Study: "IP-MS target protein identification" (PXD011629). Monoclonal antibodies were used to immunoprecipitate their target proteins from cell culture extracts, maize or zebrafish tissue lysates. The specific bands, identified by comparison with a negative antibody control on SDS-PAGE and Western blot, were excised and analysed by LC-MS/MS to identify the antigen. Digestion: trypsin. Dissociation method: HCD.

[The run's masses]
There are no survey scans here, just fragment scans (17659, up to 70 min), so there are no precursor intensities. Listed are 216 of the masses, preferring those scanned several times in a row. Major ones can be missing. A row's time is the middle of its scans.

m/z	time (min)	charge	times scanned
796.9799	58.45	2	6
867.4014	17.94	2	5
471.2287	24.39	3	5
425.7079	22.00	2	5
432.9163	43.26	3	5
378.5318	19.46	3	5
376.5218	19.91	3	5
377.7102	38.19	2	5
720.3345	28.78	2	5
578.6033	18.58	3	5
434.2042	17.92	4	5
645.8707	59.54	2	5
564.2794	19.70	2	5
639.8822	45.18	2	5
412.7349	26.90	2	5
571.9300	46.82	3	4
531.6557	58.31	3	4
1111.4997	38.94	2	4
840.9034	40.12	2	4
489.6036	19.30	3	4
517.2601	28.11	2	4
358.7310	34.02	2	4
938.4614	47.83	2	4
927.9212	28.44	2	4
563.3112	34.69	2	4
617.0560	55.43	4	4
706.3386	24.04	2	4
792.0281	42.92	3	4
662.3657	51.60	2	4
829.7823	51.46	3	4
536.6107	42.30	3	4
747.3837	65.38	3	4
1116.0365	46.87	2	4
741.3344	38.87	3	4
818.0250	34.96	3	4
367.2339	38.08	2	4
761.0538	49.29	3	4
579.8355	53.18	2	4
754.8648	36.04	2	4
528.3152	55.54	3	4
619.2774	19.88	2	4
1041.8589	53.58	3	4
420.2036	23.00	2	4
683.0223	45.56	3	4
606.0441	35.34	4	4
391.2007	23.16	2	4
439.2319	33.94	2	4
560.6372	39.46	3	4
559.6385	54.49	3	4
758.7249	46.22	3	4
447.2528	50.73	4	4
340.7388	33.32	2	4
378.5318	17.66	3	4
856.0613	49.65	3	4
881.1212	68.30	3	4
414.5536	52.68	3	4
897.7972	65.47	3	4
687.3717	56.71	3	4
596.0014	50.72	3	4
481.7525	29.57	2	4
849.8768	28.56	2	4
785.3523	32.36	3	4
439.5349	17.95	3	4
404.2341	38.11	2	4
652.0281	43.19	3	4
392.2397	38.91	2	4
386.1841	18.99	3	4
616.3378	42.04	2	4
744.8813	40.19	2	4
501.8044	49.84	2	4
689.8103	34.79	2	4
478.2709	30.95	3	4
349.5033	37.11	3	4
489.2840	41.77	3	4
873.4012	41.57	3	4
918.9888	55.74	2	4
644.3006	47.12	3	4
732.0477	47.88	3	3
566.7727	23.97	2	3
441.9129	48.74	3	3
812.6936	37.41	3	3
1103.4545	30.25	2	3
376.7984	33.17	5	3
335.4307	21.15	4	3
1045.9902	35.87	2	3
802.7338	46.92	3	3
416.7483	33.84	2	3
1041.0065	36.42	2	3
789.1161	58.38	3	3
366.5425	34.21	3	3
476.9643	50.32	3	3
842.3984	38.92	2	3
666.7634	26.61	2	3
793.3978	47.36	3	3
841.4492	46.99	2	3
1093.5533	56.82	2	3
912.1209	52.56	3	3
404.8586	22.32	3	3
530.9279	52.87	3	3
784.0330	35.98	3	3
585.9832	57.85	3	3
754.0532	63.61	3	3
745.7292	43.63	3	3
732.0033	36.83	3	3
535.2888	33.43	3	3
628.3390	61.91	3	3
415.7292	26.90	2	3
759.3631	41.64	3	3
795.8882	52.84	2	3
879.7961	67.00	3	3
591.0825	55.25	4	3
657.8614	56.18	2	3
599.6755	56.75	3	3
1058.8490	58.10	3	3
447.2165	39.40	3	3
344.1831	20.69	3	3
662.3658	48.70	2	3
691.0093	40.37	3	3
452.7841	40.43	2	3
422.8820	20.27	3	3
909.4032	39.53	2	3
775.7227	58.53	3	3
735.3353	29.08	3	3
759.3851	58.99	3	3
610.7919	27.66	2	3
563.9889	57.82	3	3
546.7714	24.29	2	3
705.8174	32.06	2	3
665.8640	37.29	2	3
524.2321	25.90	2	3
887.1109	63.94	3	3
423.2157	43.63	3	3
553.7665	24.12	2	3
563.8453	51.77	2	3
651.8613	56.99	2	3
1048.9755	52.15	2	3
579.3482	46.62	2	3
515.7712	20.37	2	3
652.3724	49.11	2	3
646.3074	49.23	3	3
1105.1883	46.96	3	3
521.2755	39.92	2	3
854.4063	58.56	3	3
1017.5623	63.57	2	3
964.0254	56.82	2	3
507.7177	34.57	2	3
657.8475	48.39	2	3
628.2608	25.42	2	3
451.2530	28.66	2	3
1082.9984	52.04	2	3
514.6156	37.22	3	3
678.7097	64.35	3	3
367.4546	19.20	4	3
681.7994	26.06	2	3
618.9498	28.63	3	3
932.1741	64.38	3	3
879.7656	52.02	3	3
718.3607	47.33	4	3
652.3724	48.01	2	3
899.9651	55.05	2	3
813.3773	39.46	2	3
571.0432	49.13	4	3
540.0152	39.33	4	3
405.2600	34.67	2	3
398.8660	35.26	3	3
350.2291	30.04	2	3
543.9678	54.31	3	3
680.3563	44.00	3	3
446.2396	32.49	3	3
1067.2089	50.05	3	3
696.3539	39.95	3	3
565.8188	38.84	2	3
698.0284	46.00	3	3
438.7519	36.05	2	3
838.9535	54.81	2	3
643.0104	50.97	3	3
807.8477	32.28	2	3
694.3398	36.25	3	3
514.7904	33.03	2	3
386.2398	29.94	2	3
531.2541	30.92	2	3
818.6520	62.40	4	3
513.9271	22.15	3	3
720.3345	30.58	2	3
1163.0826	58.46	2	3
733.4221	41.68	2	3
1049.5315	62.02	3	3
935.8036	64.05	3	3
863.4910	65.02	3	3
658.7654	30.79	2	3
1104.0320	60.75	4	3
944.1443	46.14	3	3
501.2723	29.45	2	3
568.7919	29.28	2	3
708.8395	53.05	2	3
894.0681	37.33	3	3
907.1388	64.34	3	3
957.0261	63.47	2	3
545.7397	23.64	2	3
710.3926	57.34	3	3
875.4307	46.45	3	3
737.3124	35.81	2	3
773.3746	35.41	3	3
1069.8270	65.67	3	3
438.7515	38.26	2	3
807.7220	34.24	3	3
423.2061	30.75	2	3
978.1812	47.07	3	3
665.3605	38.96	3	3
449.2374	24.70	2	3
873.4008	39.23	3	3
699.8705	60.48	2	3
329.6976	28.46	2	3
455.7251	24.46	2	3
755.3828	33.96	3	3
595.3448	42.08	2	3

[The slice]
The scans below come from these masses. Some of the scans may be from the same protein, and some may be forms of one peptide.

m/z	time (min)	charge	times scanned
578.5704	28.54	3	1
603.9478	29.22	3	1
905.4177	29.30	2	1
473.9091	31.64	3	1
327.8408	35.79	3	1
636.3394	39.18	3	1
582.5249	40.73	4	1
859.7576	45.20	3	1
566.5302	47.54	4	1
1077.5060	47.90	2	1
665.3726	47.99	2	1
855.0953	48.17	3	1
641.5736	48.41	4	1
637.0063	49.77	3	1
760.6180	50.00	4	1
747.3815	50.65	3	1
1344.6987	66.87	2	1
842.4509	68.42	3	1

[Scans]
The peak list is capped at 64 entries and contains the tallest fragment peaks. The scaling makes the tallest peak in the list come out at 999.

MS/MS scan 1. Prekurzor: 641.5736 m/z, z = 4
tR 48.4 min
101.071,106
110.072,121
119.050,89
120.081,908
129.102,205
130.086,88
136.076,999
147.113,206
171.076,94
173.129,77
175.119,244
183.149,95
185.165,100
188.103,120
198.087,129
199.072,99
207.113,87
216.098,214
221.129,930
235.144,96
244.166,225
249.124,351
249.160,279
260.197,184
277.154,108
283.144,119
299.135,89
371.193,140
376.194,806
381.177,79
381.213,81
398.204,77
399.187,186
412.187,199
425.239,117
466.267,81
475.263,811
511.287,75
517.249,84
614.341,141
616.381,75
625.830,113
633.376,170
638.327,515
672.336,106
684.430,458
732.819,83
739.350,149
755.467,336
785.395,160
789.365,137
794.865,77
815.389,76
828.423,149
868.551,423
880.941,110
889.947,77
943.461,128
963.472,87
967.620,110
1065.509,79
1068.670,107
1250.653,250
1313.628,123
Annotation: [(175.119, "y1"), (376.194, "y3"), (475.263, "y4"), (638.327, "y5"), (785.395, "y6"), (943.461, "y8"), (1250.653, "y11"), (625.830, "y11^2"), (249.124, "b2"), (412.187, "b3"), (1313.628, "b11"), (889.947, "b16^2"), (880.941, "b16-H2O^2"), (221.129, "a2"), (249.160, "YI-CO internal"), (277.154, "YI internal"), (466.267, "PPISA internal"), (101.071, "immonium Q"), (110.072, "immonium H"), (120.081, "immonium F"), (136.076, "immonium Y")]
Putative peptide: TFYIAEQVSHHPPISAFYVSNR
Certainty: fairly confident, 90%
Also possible: -
Likely co-fragmented peptide: QSTVLAPVIDLK [z=2] - y1 147.113, b2 216.098, y2 260.197, y6 684.430, y7 755.467, y8 868.551, y9 967.620, y10 1068.670

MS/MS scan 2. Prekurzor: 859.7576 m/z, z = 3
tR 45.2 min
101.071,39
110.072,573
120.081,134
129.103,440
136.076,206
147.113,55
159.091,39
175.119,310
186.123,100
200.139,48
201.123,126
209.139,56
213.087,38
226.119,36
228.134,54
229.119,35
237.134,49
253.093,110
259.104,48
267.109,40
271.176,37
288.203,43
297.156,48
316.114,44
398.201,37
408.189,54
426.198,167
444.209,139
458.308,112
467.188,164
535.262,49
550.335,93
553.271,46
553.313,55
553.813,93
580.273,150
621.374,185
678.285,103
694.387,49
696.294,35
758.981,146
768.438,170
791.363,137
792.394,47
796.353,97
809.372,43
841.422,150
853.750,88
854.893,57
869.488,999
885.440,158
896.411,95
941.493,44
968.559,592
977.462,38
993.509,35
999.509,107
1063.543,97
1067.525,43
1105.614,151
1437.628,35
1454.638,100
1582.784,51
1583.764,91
Annotation: [(175.119, "y1"), (288.203, "y2"), (458.308, "y4"), (621.374, "y5"), (768.438, "y6"), (869.488, "y7"), (968.559, "y8"), (1105.614, "y9"), (553.313, "y9^2"), (1582.784, "y14"), (841.422, "y15^2"), (941.493, "y17^2"), (1067.525, "y19^2"), (444.209, "b4"), (696.294, "b6"), (809.372, "b7"), (896.411, "b8"), (854.893, "b16^2"), (271.176, "y2-NH3"), (297.156, "b3-H2O"), (426.198, "b4-H2O"), (678.285, "b6-H2O"), (791.363, "b7-H2O"), (977.462, "b9-H2O"), (1454.638, "b14-H2O"), (796.353, "b15-H2O^2"), (853.750, "parent-H2O^3"), (186.123, "GK internal"), (201.123, "LS internal"), (209.139, "HV-CO internal"), (229.119, "DL internal"), (237.134, "HV internal"), (253.093, "HD internal"), (267.109, "EH internal"), (110.072, "immonium H"), (120.081, "immonium F"), (136.076, "immonium Y")]
Putative peptide: EGKEHDLSVSSDSTHVTFYGLLR
Certainty: confident, 99%
Also possible: -

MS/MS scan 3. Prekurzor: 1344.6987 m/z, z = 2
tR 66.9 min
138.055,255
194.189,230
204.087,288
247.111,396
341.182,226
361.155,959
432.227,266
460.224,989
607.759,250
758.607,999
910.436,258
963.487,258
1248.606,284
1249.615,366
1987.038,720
Annotation: [(963.487, "y9"), (1248.606, "y12"), (247.111, "b2"), (361.155, "b3"), (460.224, "b4"), (432.227, "a4"), (1249.615, "y12 13C")]
Putative peptide: M[+15.9949]VNVLEPDITVIVGDLSDSEASVLR isolated at M+1
Certainty: tentative, 60%
Also possible: other (tentative, 40%)

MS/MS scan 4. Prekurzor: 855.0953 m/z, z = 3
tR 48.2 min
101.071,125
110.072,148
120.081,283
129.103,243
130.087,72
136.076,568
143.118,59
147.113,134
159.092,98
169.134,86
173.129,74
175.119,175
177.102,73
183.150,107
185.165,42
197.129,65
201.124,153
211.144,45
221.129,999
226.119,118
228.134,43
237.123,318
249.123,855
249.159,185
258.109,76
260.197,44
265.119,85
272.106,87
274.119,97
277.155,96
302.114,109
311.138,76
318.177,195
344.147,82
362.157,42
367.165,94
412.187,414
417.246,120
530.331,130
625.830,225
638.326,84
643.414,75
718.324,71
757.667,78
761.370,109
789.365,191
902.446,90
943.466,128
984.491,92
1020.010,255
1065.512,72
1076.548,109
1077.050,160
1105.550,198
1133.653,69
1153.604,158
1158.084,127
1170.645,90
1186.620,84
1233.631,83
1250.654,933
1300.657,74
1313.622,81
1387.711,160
The same neutral mass as scan 1, in a different charge state and at about the same time. Recurring here: scan 1's b2, b3, b11, y1, y5, y8, y11 and y11^2.
Annotation: [(175.119, "y1"), (638.326, "y5"), (943.466, "y8"), (1153.604, "y10"), (1250.654, "y11"), (625.830, "y11^2"), (1387.711, "y12"), (984.491, "y17^2"), (1020.010, "y18^2"), (1076.548, "y19^2"), (1158.084, "y20^2"), (249.123, "b2"), (412.187, "b3"), (1313.622, "b11"), (1233.631, "y11-NH3"), (221.129, "a2"), (173.129, "IS-CO internal"), (183.150, "PI-CO internal"), (201.124, "IS internal"), (211.144, "PI internal"), (228.134, "QV internal"), (249.159, "YI-CO internal"), (258.109, "EQ internal"), (277.155, "YI internal"), (311.138, "FY internal"), (344.147, "SHH-H2O internal"), (362.157, "SHH internal"), (101.071, "immonium Q"), (110.072, "immonium H"), (120.081, "immonium F"), (136.076, "immonium Y"), (1077.050, "y19^2 13C")]
Putative peptide: TFYIAEQVSHHPPISAFYVSNR
Certainty: fairly confident, 90%
Also possible: -

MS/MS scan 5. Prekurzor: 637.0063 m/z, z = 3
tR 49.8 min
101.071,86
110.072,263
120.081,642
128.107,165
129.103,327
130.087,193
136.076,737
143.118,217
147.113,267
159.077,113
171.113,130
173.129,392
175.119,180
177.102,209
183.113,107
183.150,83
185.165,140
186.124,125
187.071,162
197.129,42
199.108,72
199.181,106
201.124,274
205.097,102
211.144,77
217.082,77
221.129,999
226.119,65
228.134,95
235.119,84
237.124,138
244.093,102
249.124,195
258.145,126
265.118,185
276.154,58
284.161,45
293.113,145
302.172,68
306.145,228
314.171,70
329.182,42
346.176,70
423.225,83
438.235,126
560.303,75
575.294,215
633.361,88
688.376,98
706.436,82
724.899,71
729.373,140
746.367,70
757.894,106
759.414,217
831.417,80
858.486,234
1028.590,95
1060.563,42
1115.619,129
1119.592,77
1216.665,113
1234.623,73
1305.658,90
Annotation: [(147.113, "y1"), (438.235, "y4"), (575.294, "y5"), (688.376, "y6"), (759.414, "y7"), (858.486, "y8"), (1028.590, "y10"), (1115.619, "y11"), (1216.665, "y12"), (201.124, "b2"), (129.103, "y1-H2O"), (130.087, "y1-NH3"), (183.113, "b2-H2O"), (346.176, "b3-H2O"), (173.129, "a2"), (143.118, "GI-CO internal"), (171.113, "GI internal"), (177.102, "GF-CO internal"), (205.097, "GF internal"), (217.082, "ES internal"), (237.124, "TY-CO internal"), (258.145, "SGI internal"), (265.118, "TY internal"), (284.161, "SLT-H2O internal"), (293.113, "YE internal"), (302.172, "SLT internal"), (110.072, "immonium H"), (120.081, "immonium F"), (136.076, "immonium Y")]
Putative peptide: VTYESLTSGIVAIHSGFK
Certainty: confident, 99%
Also possible: -

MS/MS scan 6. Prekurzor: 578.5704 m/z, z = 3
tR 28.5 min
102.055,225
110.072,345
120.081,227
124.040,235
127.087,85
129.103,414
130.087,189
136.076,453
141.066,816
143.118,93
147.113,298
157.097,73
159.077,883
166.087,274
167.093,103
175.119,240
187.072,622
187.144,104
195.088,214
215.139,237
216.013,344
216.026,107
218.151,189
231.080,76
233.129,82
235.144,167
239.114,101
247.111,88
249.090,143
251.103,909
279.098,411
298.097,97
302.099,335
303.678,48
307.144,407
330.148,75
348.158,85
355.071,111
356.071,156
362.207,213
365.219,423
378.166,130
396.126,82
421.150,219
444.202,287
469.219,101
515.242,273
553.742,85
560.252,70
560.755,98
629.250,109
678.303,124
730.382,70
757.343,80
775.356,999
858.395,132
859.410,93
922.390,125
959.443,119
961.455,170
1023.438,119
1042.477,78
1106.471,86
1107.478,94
Annotation: [(147.113, "y1"), (307.144, "y2"), (444.202, "y3"), (515.242, "y4"), (678.303, "y5"), (775.356, "y6"), (922.390, "y7"), (1023.438, "y8"), (187.072, "b2"), (302.099, "b3"), (129.103, "y1-H2O"), (130.087, "y1-NH3"), (858.395, "y7-CH4SO"), (959.443, "y8-CH4SO"), (1106.471, "y9-CH4SO"), (159.077, "a2"), (330.148, "VM[+15.9949]T-H2O internal"), (348.158, "VM[+15.9949]T internal"), (378.166, "DYV internal"), (396.126, "M[+15.9949]TM[+15.9949] internal"), (469.219, "PYAH internal"), (629.250, "PYAHC[+57.0215] internal"), (102.055, "immonium E"), (110.072, "immonium H"), (136.076, "immonium Y"), (1107.478, "y9-CH4SO 13C")]
Putative peptide: GEDYVM[+15.9949]TM[+15.9949]PYAHC[+57.0215]K
Certainty: confident, 99%
Also possible: -

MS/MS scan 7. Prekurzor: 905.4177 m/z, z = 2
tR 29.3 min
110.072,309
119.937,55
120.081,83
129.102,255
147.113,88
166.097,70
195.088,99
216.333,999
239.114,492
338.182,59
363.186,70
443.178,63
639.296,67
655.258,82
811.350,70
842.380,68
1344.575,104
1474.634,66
Annotation: [(147.113, "y1"), (363.186, "y3"), (639.296, "y5"), (811.350, "y7"), (1344.575, "y11"), (239.114, "b2"), (338.182, "b3"), (129.102, "y1-H2O"), (110.072, "immonium H"), (120.081, "immonium F")]
Putative peptide: HTVKFEEQGDFESEK
Certainty: confident, 99%
Also possible: -

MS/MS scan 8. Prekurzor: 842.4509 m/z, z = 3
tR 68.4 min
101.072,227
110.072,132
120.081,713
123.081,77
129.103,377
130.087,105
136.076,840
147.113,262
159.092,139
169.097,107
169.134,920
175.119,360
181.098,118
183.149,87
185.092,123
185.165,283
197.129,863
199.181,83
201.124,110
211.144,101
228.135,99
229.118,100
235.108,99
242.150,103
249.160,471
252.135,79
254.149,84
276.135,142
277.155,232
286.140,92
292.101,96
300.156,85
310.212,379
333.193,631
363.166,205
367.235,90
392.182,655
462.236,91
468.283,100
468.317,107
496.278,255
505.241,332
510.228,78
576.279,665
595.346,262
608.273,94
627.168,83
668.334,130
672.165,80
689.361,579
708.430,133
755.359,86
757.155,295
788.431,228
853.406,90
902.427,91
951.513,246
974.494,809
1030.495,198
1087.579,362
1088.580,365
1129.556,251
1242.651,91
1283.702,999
Annotation: [(147.113, "y1"), (333.193, "y2"), (505.241, "y4"), (576.279, "y5"), (689.361, "y6"), (788.431, "y7"), (974.494, "y9"), (1087.579, "y10"), (1283.702, "y12"), (277.155, "b2"), (392.182, "b3"), (668.334, "b5"), (755.359, "b6"), (902.427, "b7"), (1030.495, "b8"), (1129.556, "b9"), (1242.651, "b10"), (129.103, "y1-H2O"), (130.087, "y1-NH3"), (249.160, "a2"), (169.134, "PV-CO internal"), (183.149, "IP-CO internal"), (197.129, "PV internal"), (201.124, "DL-CO internal"), (211.144, "IP internal"), (228.135, "QV internal"), (229.118, "DL internal"), (235.108, "SF internal"), (242.150, "IAG internal"), (276.135, "FQ internal"), (286.140, "GEV internal"), (300.156, "LGE internal"), (310.212, "VIP internal"), (363.166, "SFQ internal"), (367.235, "PVLG internal"), (462.236, "SFQV internal"), (496.278, "PVLGE internal"), (595.346, "PVLGEV internal"), (101.072, "immonium Q"), (120.081, "immonium F"), (136.076, "immonium Y"), (159.092, "immonium W"), (1088.580, "y10 13C")]
Putative peptide: LYDLYSFQVIPVLGEVIAGDWK
Certainty: confident, 99%
Also possible: -

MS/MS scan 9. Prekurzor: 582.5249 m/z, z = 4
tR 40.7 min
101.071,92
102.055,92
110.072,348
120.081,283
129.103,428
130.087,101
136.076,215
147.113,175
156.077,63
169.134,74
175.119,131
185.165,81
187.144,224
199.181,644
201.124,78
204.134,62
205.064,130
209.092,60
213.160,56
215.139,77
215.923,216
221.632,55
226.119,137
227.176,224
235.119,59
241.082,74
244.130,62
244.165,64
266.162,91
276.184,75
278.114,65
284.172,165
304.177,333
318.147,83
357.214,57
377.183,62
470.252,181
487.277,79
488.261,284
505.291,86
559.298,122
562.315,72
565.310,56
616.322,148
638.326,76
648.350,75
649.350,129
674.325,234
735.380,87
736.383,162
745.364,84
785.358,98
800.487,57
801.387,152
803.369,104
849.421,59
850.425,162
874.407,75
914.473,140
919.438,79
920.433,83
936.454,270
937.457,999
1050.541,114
Annotation: [(147.113, "y1"), (284.172, "y2"), (559.298, "y5"), (674.325, "y6"), (803.369, "y7"), (304.177, "b2"), (488.261, "b4"), (616.322, "b5"), (745.364, "b6"), (874.407, "b7"), (129.103, "y1-H2O"), (130.087, "y1-NH3"), (266.162, "y2-H2O"), (785.358, "y7-H2O"), (470.252, "b4-H2O"), (276.184, "a2"), (101.071, "immonium Q"), (102.055, "immonium E"), (110.072, "immonium H"), (120.081, "immonium F")]
Putative peptide: RFPSQEEFKDM[+15.9949]IEDAGFHK
Certainty: confident, 99%
Also possible: -

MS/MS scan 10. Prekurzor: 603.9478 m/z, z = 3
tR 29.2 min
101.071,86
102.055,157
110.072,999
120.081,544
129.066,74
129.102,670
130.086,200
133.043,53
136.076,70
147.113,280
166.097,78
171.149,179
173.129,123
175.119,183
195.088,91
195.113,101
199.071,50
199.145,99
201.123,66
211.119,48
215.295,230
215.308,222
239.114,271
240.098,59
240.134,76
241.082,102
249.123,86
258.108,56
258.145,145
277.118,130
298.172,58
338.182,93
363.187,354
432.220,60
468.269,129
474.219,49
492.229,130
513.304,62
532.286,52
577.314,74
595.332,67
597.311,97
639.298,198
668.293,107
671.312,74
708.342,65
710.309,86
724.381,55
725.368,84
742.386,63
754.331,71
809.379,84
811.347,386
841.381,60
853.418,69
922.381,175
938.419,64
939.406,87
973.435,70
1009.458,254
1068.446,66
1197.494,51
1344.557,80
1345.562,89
Same neutral mass as scan 7, in a different charge state and at about the same time. Shared peaks include scan 7's b2, b3, y1, y3, y5, y7 and y11.
Annotation: [(147.113, "y1"), (363.187, "y3"), (492.229, "y4"), (639.298, "y5"), (754.331, "y6"), (811.347, "y7"), (939.406, "y8"), (1068.446, "y9"), (1197.494, "y10"), (1344.557, "y11"), (239.114, "b2"), (338.182, "b3"), (742.386, "b6"), (129.102, "y1-H2O"), (130.086, "y1-NH3"), (258.145, "y2-H2O"), (474.219, "y4-H2O"), (922.381, "y8-NH3"), (595.332, "b5-H2O"), (298.172, "b5-H2O^2"), (724.381, "b6-H2O"), (725.368, "b6-NH3"), (853.418, "b7-H2O"), (211.119, "a2"), (173.129, "TV-CO internal"), (201.123, "TV internal"), (240.098, "EQ-H2O internal"), (249.123, "FE-CO internal"), (258.108, "EQ internal"), (277.118, "FE internal"), (101.071, "immonium Q"), (102.055, "immonium E"), (110.072, "immonium H"), (120.081, "immonium F"), (1345.562, "y11 13C")]
Putative peptide: HTVKFEEQGDFESEK
Certainty: confident, 99%
Also possible: -

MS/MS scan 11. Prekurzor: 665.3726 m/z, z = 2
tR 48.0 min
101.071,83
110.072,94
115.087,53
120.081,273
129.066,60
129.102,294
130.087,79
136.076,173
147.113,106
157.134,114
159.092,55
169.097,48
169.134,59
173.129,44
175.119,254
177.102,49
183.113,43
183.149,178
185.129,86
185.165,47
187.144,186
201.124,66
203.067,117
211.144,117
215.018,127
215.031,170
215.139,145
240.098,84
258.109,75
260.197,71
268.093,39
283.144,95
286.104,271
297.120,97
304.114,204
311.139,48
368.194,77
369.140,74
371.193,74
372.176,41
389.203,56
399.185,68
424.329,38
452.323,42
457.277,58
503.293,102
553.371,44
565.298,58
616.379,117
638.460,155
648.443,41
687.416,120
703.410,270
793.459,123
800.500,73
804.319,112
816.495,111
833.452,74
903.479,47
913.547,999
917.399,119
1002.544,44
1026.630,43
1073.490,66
Annotation: none made
Putative peptide: no peptide assigned
Several fragments fit a peptide of similar m/z: SNTLPISLQSIR [z=2] - y1 175.119, y4 503.293, y5 616.379, y6 703.410, y7 816.495, y8 913.547, y9 1026.630

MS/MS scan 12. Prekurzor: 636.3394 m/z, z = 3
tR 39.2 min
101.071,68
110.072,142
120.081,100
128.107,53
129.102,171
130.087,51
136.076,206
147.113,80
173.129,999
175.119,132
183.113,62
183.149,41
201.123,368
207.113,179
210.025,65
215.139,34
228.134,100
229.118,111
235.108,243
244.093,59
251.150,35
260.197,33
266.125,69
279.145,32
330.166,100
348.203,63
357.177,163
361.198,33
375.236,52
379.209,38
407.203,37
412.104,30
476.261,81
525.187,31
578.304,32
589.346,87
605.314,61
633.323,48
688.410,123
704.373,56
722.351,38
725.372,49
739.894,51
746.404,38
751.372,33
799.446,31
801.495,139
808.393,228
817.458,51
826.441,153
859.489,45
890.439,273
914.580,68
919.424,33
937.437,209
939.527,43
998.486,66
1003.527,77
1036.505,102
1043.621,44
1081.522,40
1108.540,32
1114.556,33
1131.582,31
Annotation: [(147.113, "y1"), (260.197, "y2"), (722.351, "y6"), (890.439, "y8"), (1003.527, "y9"), (1131.582, "y10"), (739.894, "y13^2"), (201.123, "b2"), (330.166, "b3"), (129.102, "y1-H2O"), (130.087, "y1-NH3"), (826.441, "y8-CH4SO"), (939.527, "y9-CH4SO"), (1114.556, "y10-NH3"), (183.113, "b2-H2O"), (173.129, "a2"), (348.203, "PIH internal"), (379.209, "IHQ internal"), (476.261, "PIHQ internal"), (589.346, "PIHQL internal"), (101.071, "immonium Q"), (110.072, "immonium H")]
Putative peptide: TVEVPIHQLPASM[+15.9949]NNLK
Certainty: confident, 99%
Also possible: -

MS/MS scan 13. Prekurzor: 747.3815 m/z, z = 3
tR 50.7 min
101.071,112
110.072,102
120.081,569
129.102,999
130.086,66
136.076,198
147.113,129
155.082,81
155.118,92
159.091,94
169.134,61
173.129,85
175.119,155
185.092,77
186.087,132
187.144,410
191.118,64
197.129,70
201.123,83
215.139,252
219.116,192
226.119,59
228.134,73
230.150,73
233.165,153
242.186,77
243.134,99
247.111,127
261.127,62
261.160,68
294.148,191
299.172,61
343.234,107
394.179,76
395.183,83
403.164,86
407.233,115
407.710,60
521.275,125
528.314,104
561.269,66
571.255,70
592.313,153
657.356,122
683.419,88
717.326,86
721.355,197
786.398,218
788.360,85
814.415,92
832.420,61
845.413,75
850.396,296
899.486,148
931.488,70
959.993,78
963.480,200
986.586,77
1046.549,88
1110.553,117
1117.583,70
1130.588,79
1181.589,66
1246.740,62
Annotation: [(147.113, "y1"), (294.148, "y2"), (407.233, "y3"), (521.275, "y4"), (592.313, "y5"), (721.355, "y6"), (850.396, "y7"), (963.480, "y8"), (1110.553, "y9"), (1181.589, "y10"), (215.139, "b2"), (343.234, "b3"), (832.420, "b8"), (931.488, "b9"), (1130.588, "b11"), (129.102, "y1-H2O"), (130.086, "y1-NH3"), (230.150, "y2-CH4SO"), (528.314, "y5-CH4SO"), (657.356, "y6-CH4SO"), (786.398, "y7-CH4SO"), (899.486, "y8-CH4SO"), (1046.549, "y9-CH4SO"), (1117.583, "y10-CH4SO"), (197.129, "b2-H2O"), (814.415, "b8-H2O"), (407.710, "b8-H2O^2"), (187.144, "a2"), (155.082, "PG internal"), (186.087, "AN internal"), (228.134, "VQ internal"), (233.165, "FL-CO internal"), (242.186, "LK internal"), (243.134, "LE internal"), (261.127, "LM[+15.9949] internal"), (261.160, "FL internal"), (299.172, "VQA internal"), (403.164, "PGTM[+15.9949] internal"), (101.071, "immonium Q"), (120.081, "immonium F")]
Putative peptide: TLKPGTM[+15.9949]SVQAFLEEANLM[+15.9949]K
Certainty: confident, 99%
Also possible: -

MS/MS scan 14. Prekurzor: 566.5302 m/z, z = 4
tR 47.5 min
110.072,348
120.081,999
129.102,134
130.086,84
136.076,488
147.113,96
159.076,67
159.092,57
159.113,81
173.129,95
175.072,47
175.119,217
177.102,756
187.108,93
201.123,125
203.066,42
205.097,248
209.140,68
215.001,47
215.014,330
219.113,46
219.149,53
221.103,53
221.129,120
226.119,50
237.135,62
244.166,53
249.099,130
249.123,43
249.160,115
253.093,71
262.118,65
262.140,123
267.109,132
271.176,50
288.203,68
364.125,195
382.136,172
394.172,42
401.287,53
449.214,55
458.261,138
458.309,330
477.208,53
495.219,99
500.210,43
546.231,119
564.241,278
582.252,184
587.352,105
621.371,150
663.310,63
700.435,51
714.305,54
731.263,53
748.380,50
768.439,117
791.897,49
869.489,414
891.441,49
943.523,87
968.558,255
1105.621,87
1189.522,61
Relative to scan 2, this peptide measures about 314.16 Da lighter. The peaks in common include that scan's y1, y2, y4, y5, y6, y7, y8 and y9. Shifted by that mass: scan 2's b6 to 382.136 (b3 here), b7 to 495.219 (b4 here), b8 to 582.252 (b5 here).
Annotation: [(175.119, "y1"), (288.203, "y2"), (401.287, "y3"), (458.309, "y4"), (621.371, "y5"), (768.439, "y6"), (869.489, "y7"), (968.558, "y8"), (1105.621, "y9"), (748.380, "y13^2"), (791.897, "y14^2"), (267.109, "b2"), (382.136, "b3"), (495.219, "b4"), (582.252, "b5"), (271.176, "y2-NH3"), (249.099, "b2-H2O"), (364.125, "b3-H2O"), (477.208, "b4-H2O"), (564.241, "b5-H2O"), (663.310, "b6-H2O"), (159.113, "SV-CO internal"), (173.129, "LS-CO internal"), (175.072, "SS internal"), (187.108, "SV internal"), (201.123, "LS internal"), (203.066, "SD internal"), (209.140, "HV-CO internal"), (221.129, "TF-CO internal"), (237.135, "HV internal"), (249.123, "TF internal"), (253.093, "HD internal"), (110.072, "immonium H"), (120.081, "immonium F"), (136.076, "immonium Y")]
Putative peptide: EHDLSVSSDSTHVTFYGLLR
Certainty: confident, 99%
Also possible: -

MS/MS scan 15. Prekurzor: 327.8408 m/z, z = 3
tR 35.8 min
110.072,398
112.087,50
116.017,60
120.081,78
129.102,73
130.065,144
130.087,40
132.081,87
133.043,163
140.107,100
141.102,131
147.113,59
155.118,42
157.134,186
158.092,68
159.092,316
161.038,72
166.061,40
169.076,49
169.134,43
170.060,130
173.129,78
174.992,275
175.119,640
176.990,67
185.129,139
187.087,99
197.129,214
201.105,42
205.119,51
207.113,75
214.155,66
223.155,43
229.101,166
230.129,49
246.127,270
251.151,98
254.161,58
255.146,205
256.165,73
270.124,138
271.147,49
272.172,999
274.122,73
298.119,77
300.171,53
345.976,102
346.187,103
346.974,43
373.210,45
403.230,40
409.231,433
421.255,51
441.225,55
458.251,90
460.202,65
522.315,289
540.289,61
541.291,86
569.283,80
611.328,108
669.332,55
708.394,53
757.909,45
Annotation: [(175.119, "y1"), (272.172, "y2"), (409.231, "y3"), (205.119, "y3^2"), (522.315, "y4"), (708.394, "y5"), (274.122, "b2"), (460.202, "b3"), (158.092, "y1-NH3"), (254.161, "y2-H2O"), (255.146, "y2-NH3"), (346.187, "y5-NH3^2"), (133.043, "a1"), (246.127, "a2"), (223.155, "IH-CO internal"), (251.151, "IH internal"), (300.171, "LW internal"), (110.072, "immonium H"), (112.087, "immonium R-NH3"), (159.092, "immonium W")]
Putative peptide: C[+57.0215]LWIHPR
Certainty: confident, 99%
Also possible: -

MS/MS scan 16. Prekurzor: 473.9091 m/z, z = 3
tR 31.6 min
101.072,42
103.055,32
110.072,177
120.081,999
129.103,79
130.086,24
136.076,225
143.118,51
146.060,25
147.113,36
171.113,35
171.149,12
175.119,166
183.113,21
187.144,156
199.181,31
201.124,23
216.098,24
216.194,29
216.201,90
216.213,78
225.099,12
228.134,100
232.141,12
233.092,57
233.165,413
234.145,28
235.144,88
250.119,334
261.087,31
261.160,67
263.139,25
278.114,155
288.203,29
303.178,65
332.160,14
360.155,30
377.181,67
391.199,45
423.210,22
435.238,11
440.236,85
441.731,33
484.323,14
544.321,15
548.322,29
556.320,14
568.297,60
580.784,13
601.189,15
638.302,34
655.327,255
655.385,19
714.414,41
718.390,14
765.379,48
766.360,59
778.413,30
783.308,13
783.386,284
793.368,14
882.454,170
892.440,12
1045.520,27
Annotation: [(175.119, "y1"), (303.178, "y2"), (440.236, "y3"), (568.297, "y4"), (655.327, "y5"), (783.386, "y6"), (882.454, "y7"), (441.731, "y7^2"), (1045.520, "y8"), (261.160, "b2"), (423.210, "y3-NH3"), (638.302, "y5-NH3"), (766.360, "y6-NH3"), (233.165, "a2"), (216.098, "QS internal"), (228.134, "LN internal"), (235.144, "YV-CO internal"), (250.119, "NY-CO internal"), (263.139, "YV internal"), (278.114, "NY internal"), (377.181, "NYV internal"), (391.199, "LNY internal"), (101.072, "immonium Q"), (110.072, "immonium H"), (120.081, "immonium F"), (136.076, "immonium Y")]
Putative peptide: FLNYVQSQHQR
Certainty: confident, 99%
Also possible: -

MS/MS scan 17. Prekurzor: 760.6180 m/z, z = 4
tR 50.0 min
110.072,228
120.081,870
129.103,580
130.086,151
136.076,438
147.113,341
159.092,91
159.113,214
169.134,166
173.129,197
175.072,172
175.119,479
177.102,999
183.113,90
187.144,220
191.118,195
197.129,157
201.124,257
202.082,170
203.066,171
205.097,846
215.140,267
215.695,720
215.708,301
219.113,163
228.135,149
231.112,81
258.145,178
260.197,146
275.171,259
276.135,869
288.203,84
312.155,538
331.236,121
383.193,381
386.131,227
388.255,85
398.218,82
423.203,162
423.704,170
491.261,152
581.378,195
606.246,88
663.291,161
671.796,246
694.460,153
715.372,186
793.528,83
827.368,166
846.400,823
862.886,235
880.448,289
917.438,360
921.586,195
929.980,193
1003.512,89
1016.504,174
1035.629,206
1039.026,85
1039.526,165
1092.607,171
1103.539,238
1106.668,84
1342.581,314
Annotation: [(147.113, "y1"), (491.261, "y4"), (846.400, "y7"), (423.704, "y7^2"), (917.438, "y8"), (1016.504, "y9"), (1103.539, "y10"), (1342.581, "b12"), (671.796, "b12^2"), (827.368, "b15^2"), (862.886, "b16^2"), (129.103, "y1-H2O"), (130.086, "y1-NH3"), (606.246, "b11-H2O^2"), (202.082, "SGG internal"), (258.145, "SVA internal"), (312.155, "PVD internal"), (383.193, "PVDA internal"), (110.072, "immonium H"), (136.076, "immonium Y"), (159.092, "immonium W")]
Putative peptide: ESGGHHYVNM[+15.9949]TLPVDAVISVAPEETWGK
Certainty: fairly confident, 90%
Also possible: -

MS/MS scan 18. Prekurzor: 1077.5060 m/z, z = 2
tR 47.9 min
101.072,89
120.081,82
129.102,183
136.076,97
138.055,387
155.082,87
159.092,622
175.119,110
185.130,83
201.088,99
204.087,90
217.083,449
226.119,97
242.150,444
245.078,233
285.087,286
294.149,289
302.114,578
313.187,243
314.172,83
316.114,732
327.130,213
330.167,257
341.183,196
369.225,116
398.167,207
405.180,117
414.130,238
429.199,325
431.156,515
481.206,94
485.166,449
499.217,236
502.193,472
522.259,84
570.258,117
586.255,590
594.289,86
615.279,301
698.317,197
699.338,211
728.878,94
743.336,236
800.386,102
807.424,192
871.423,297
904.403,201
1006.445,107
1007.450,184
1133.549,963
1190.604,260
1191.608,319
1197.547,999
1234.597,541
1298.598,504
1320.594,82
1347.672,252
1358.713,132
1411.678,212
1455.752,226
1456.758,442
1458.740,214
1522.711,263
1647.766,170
Annotation: [(294.149, "y2"), (586.255, "y4"), (699.338, "y5"), (800.386, "y6"), (871.423, "y7"), (1197.547, "y10"), (1298.598, "y11"), (1411.678, "y12"), (302.114, "b2"), (431.156, "b3"), (502.193, "b4"), (615.279, "b5"), (743.336, "b6"), (129.102, "y1-H2O"), (405.180, "y3-H2O"), (522.259, "y4-CH4SO"), (807.424, "y7-CH4SO"), (1133.549, "y10-CH4SO"), (1234.597, "y11-CH4SO"), (1347.672, "y12-CH4SO"), (1522.711, "y13-NH3"), (313.187, "ALQ internal"), (314.172, "EAL internal"), (316.114, "DEA internal"), (327.130, "PND internal"), (398.167, "PNDA internal"), (429.199, "DEAL internal"), (499.217, "PNDAT internal"), (101.072, "immonium Q"), (136.076, "immonium Y"), (159.092, "immonium W")]
Putative peptide: WDEALQLTPNDATLYEM[+15.9949]K
Certainty: confident, 99%
Also possible: -

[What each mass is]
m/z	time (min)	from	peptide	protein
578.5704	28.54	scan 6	GEDYVM[+15.9949]TM[+15.9949]PYAHC[+57.0215]K	OSBPL8
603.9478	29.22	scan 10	HTVKFEEQGDFESEK	OSBPL8
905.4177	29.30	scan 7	HTVKFEEQGDFESEK	OSBPL8
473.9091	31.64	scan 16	FLNYVQSQHQR	COQ5
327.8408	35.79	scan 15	C[+57.0215]LWIHPR	OSBPL8
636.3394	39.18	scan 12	TVEVPIHQLPASM[+15.9949]NNLK	TMPPE
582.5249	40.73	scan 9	RFPSQEEFKDM[+15.9949]IEDAGFHK	COQ5
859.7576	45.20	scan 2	EGKEHDLSVSSDSTHVTFYGLLR	OSBPL8
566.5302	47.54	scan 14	EHDLSVSSDSTHVTFYGLLR	OSBPL8
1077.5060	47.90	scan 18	WDEALQLTPNDATLYEM[+15.9949]K	TTC33
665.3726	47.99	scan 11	unknown	-
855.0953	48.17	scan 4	TFYIAEQVSHHPPISAFYVSNR	OSBPL8
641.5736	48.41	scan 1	TFYIAEQVSHHPPISAFYVSNR	OSBPL8
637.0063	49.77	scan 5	VTYESLTSGIVAIHSGFK	COQ5
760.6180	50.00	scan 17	ESGGHHYVNM[+15.9949]TLPVDAVISVAPEETWGK	UFSP2
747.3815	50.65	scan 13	TLKPGTM[+15.9949]SVQAFLEEANLM[+15.9949]K	LYN
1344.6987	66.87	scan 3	M[+15.9949]VNVLEPDITVIVGDLSDSEASVLR isolated at M+1 (uncertain)	TMPPE, if the peptide is right
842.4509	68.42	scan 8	LYDLYSFQVIPVLGEVIAGDWK	COQ5

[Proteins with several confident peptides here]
- Scans 1, 2, 4, 6, 7, 10, 14 and 15: 6 peptides of Oxysterol-binding protein-related protein 8 (OSBPL8, Q9BZF1, Homo sapiens). These scans cover residues 277-299, 494-500, 505-526, 563-576 and 671-685 of its 889 residues.
- Scans 5, 8, 9 and 16: 4 peptides of 2-methoxy-6-polyprenyl-1,4-benzoquinol methylase, mitochondrial (COQ5, Q5HYK3, Homo sapiens). These scans cover residues 124-134, 258-279 and 290-326 of its 327 residues.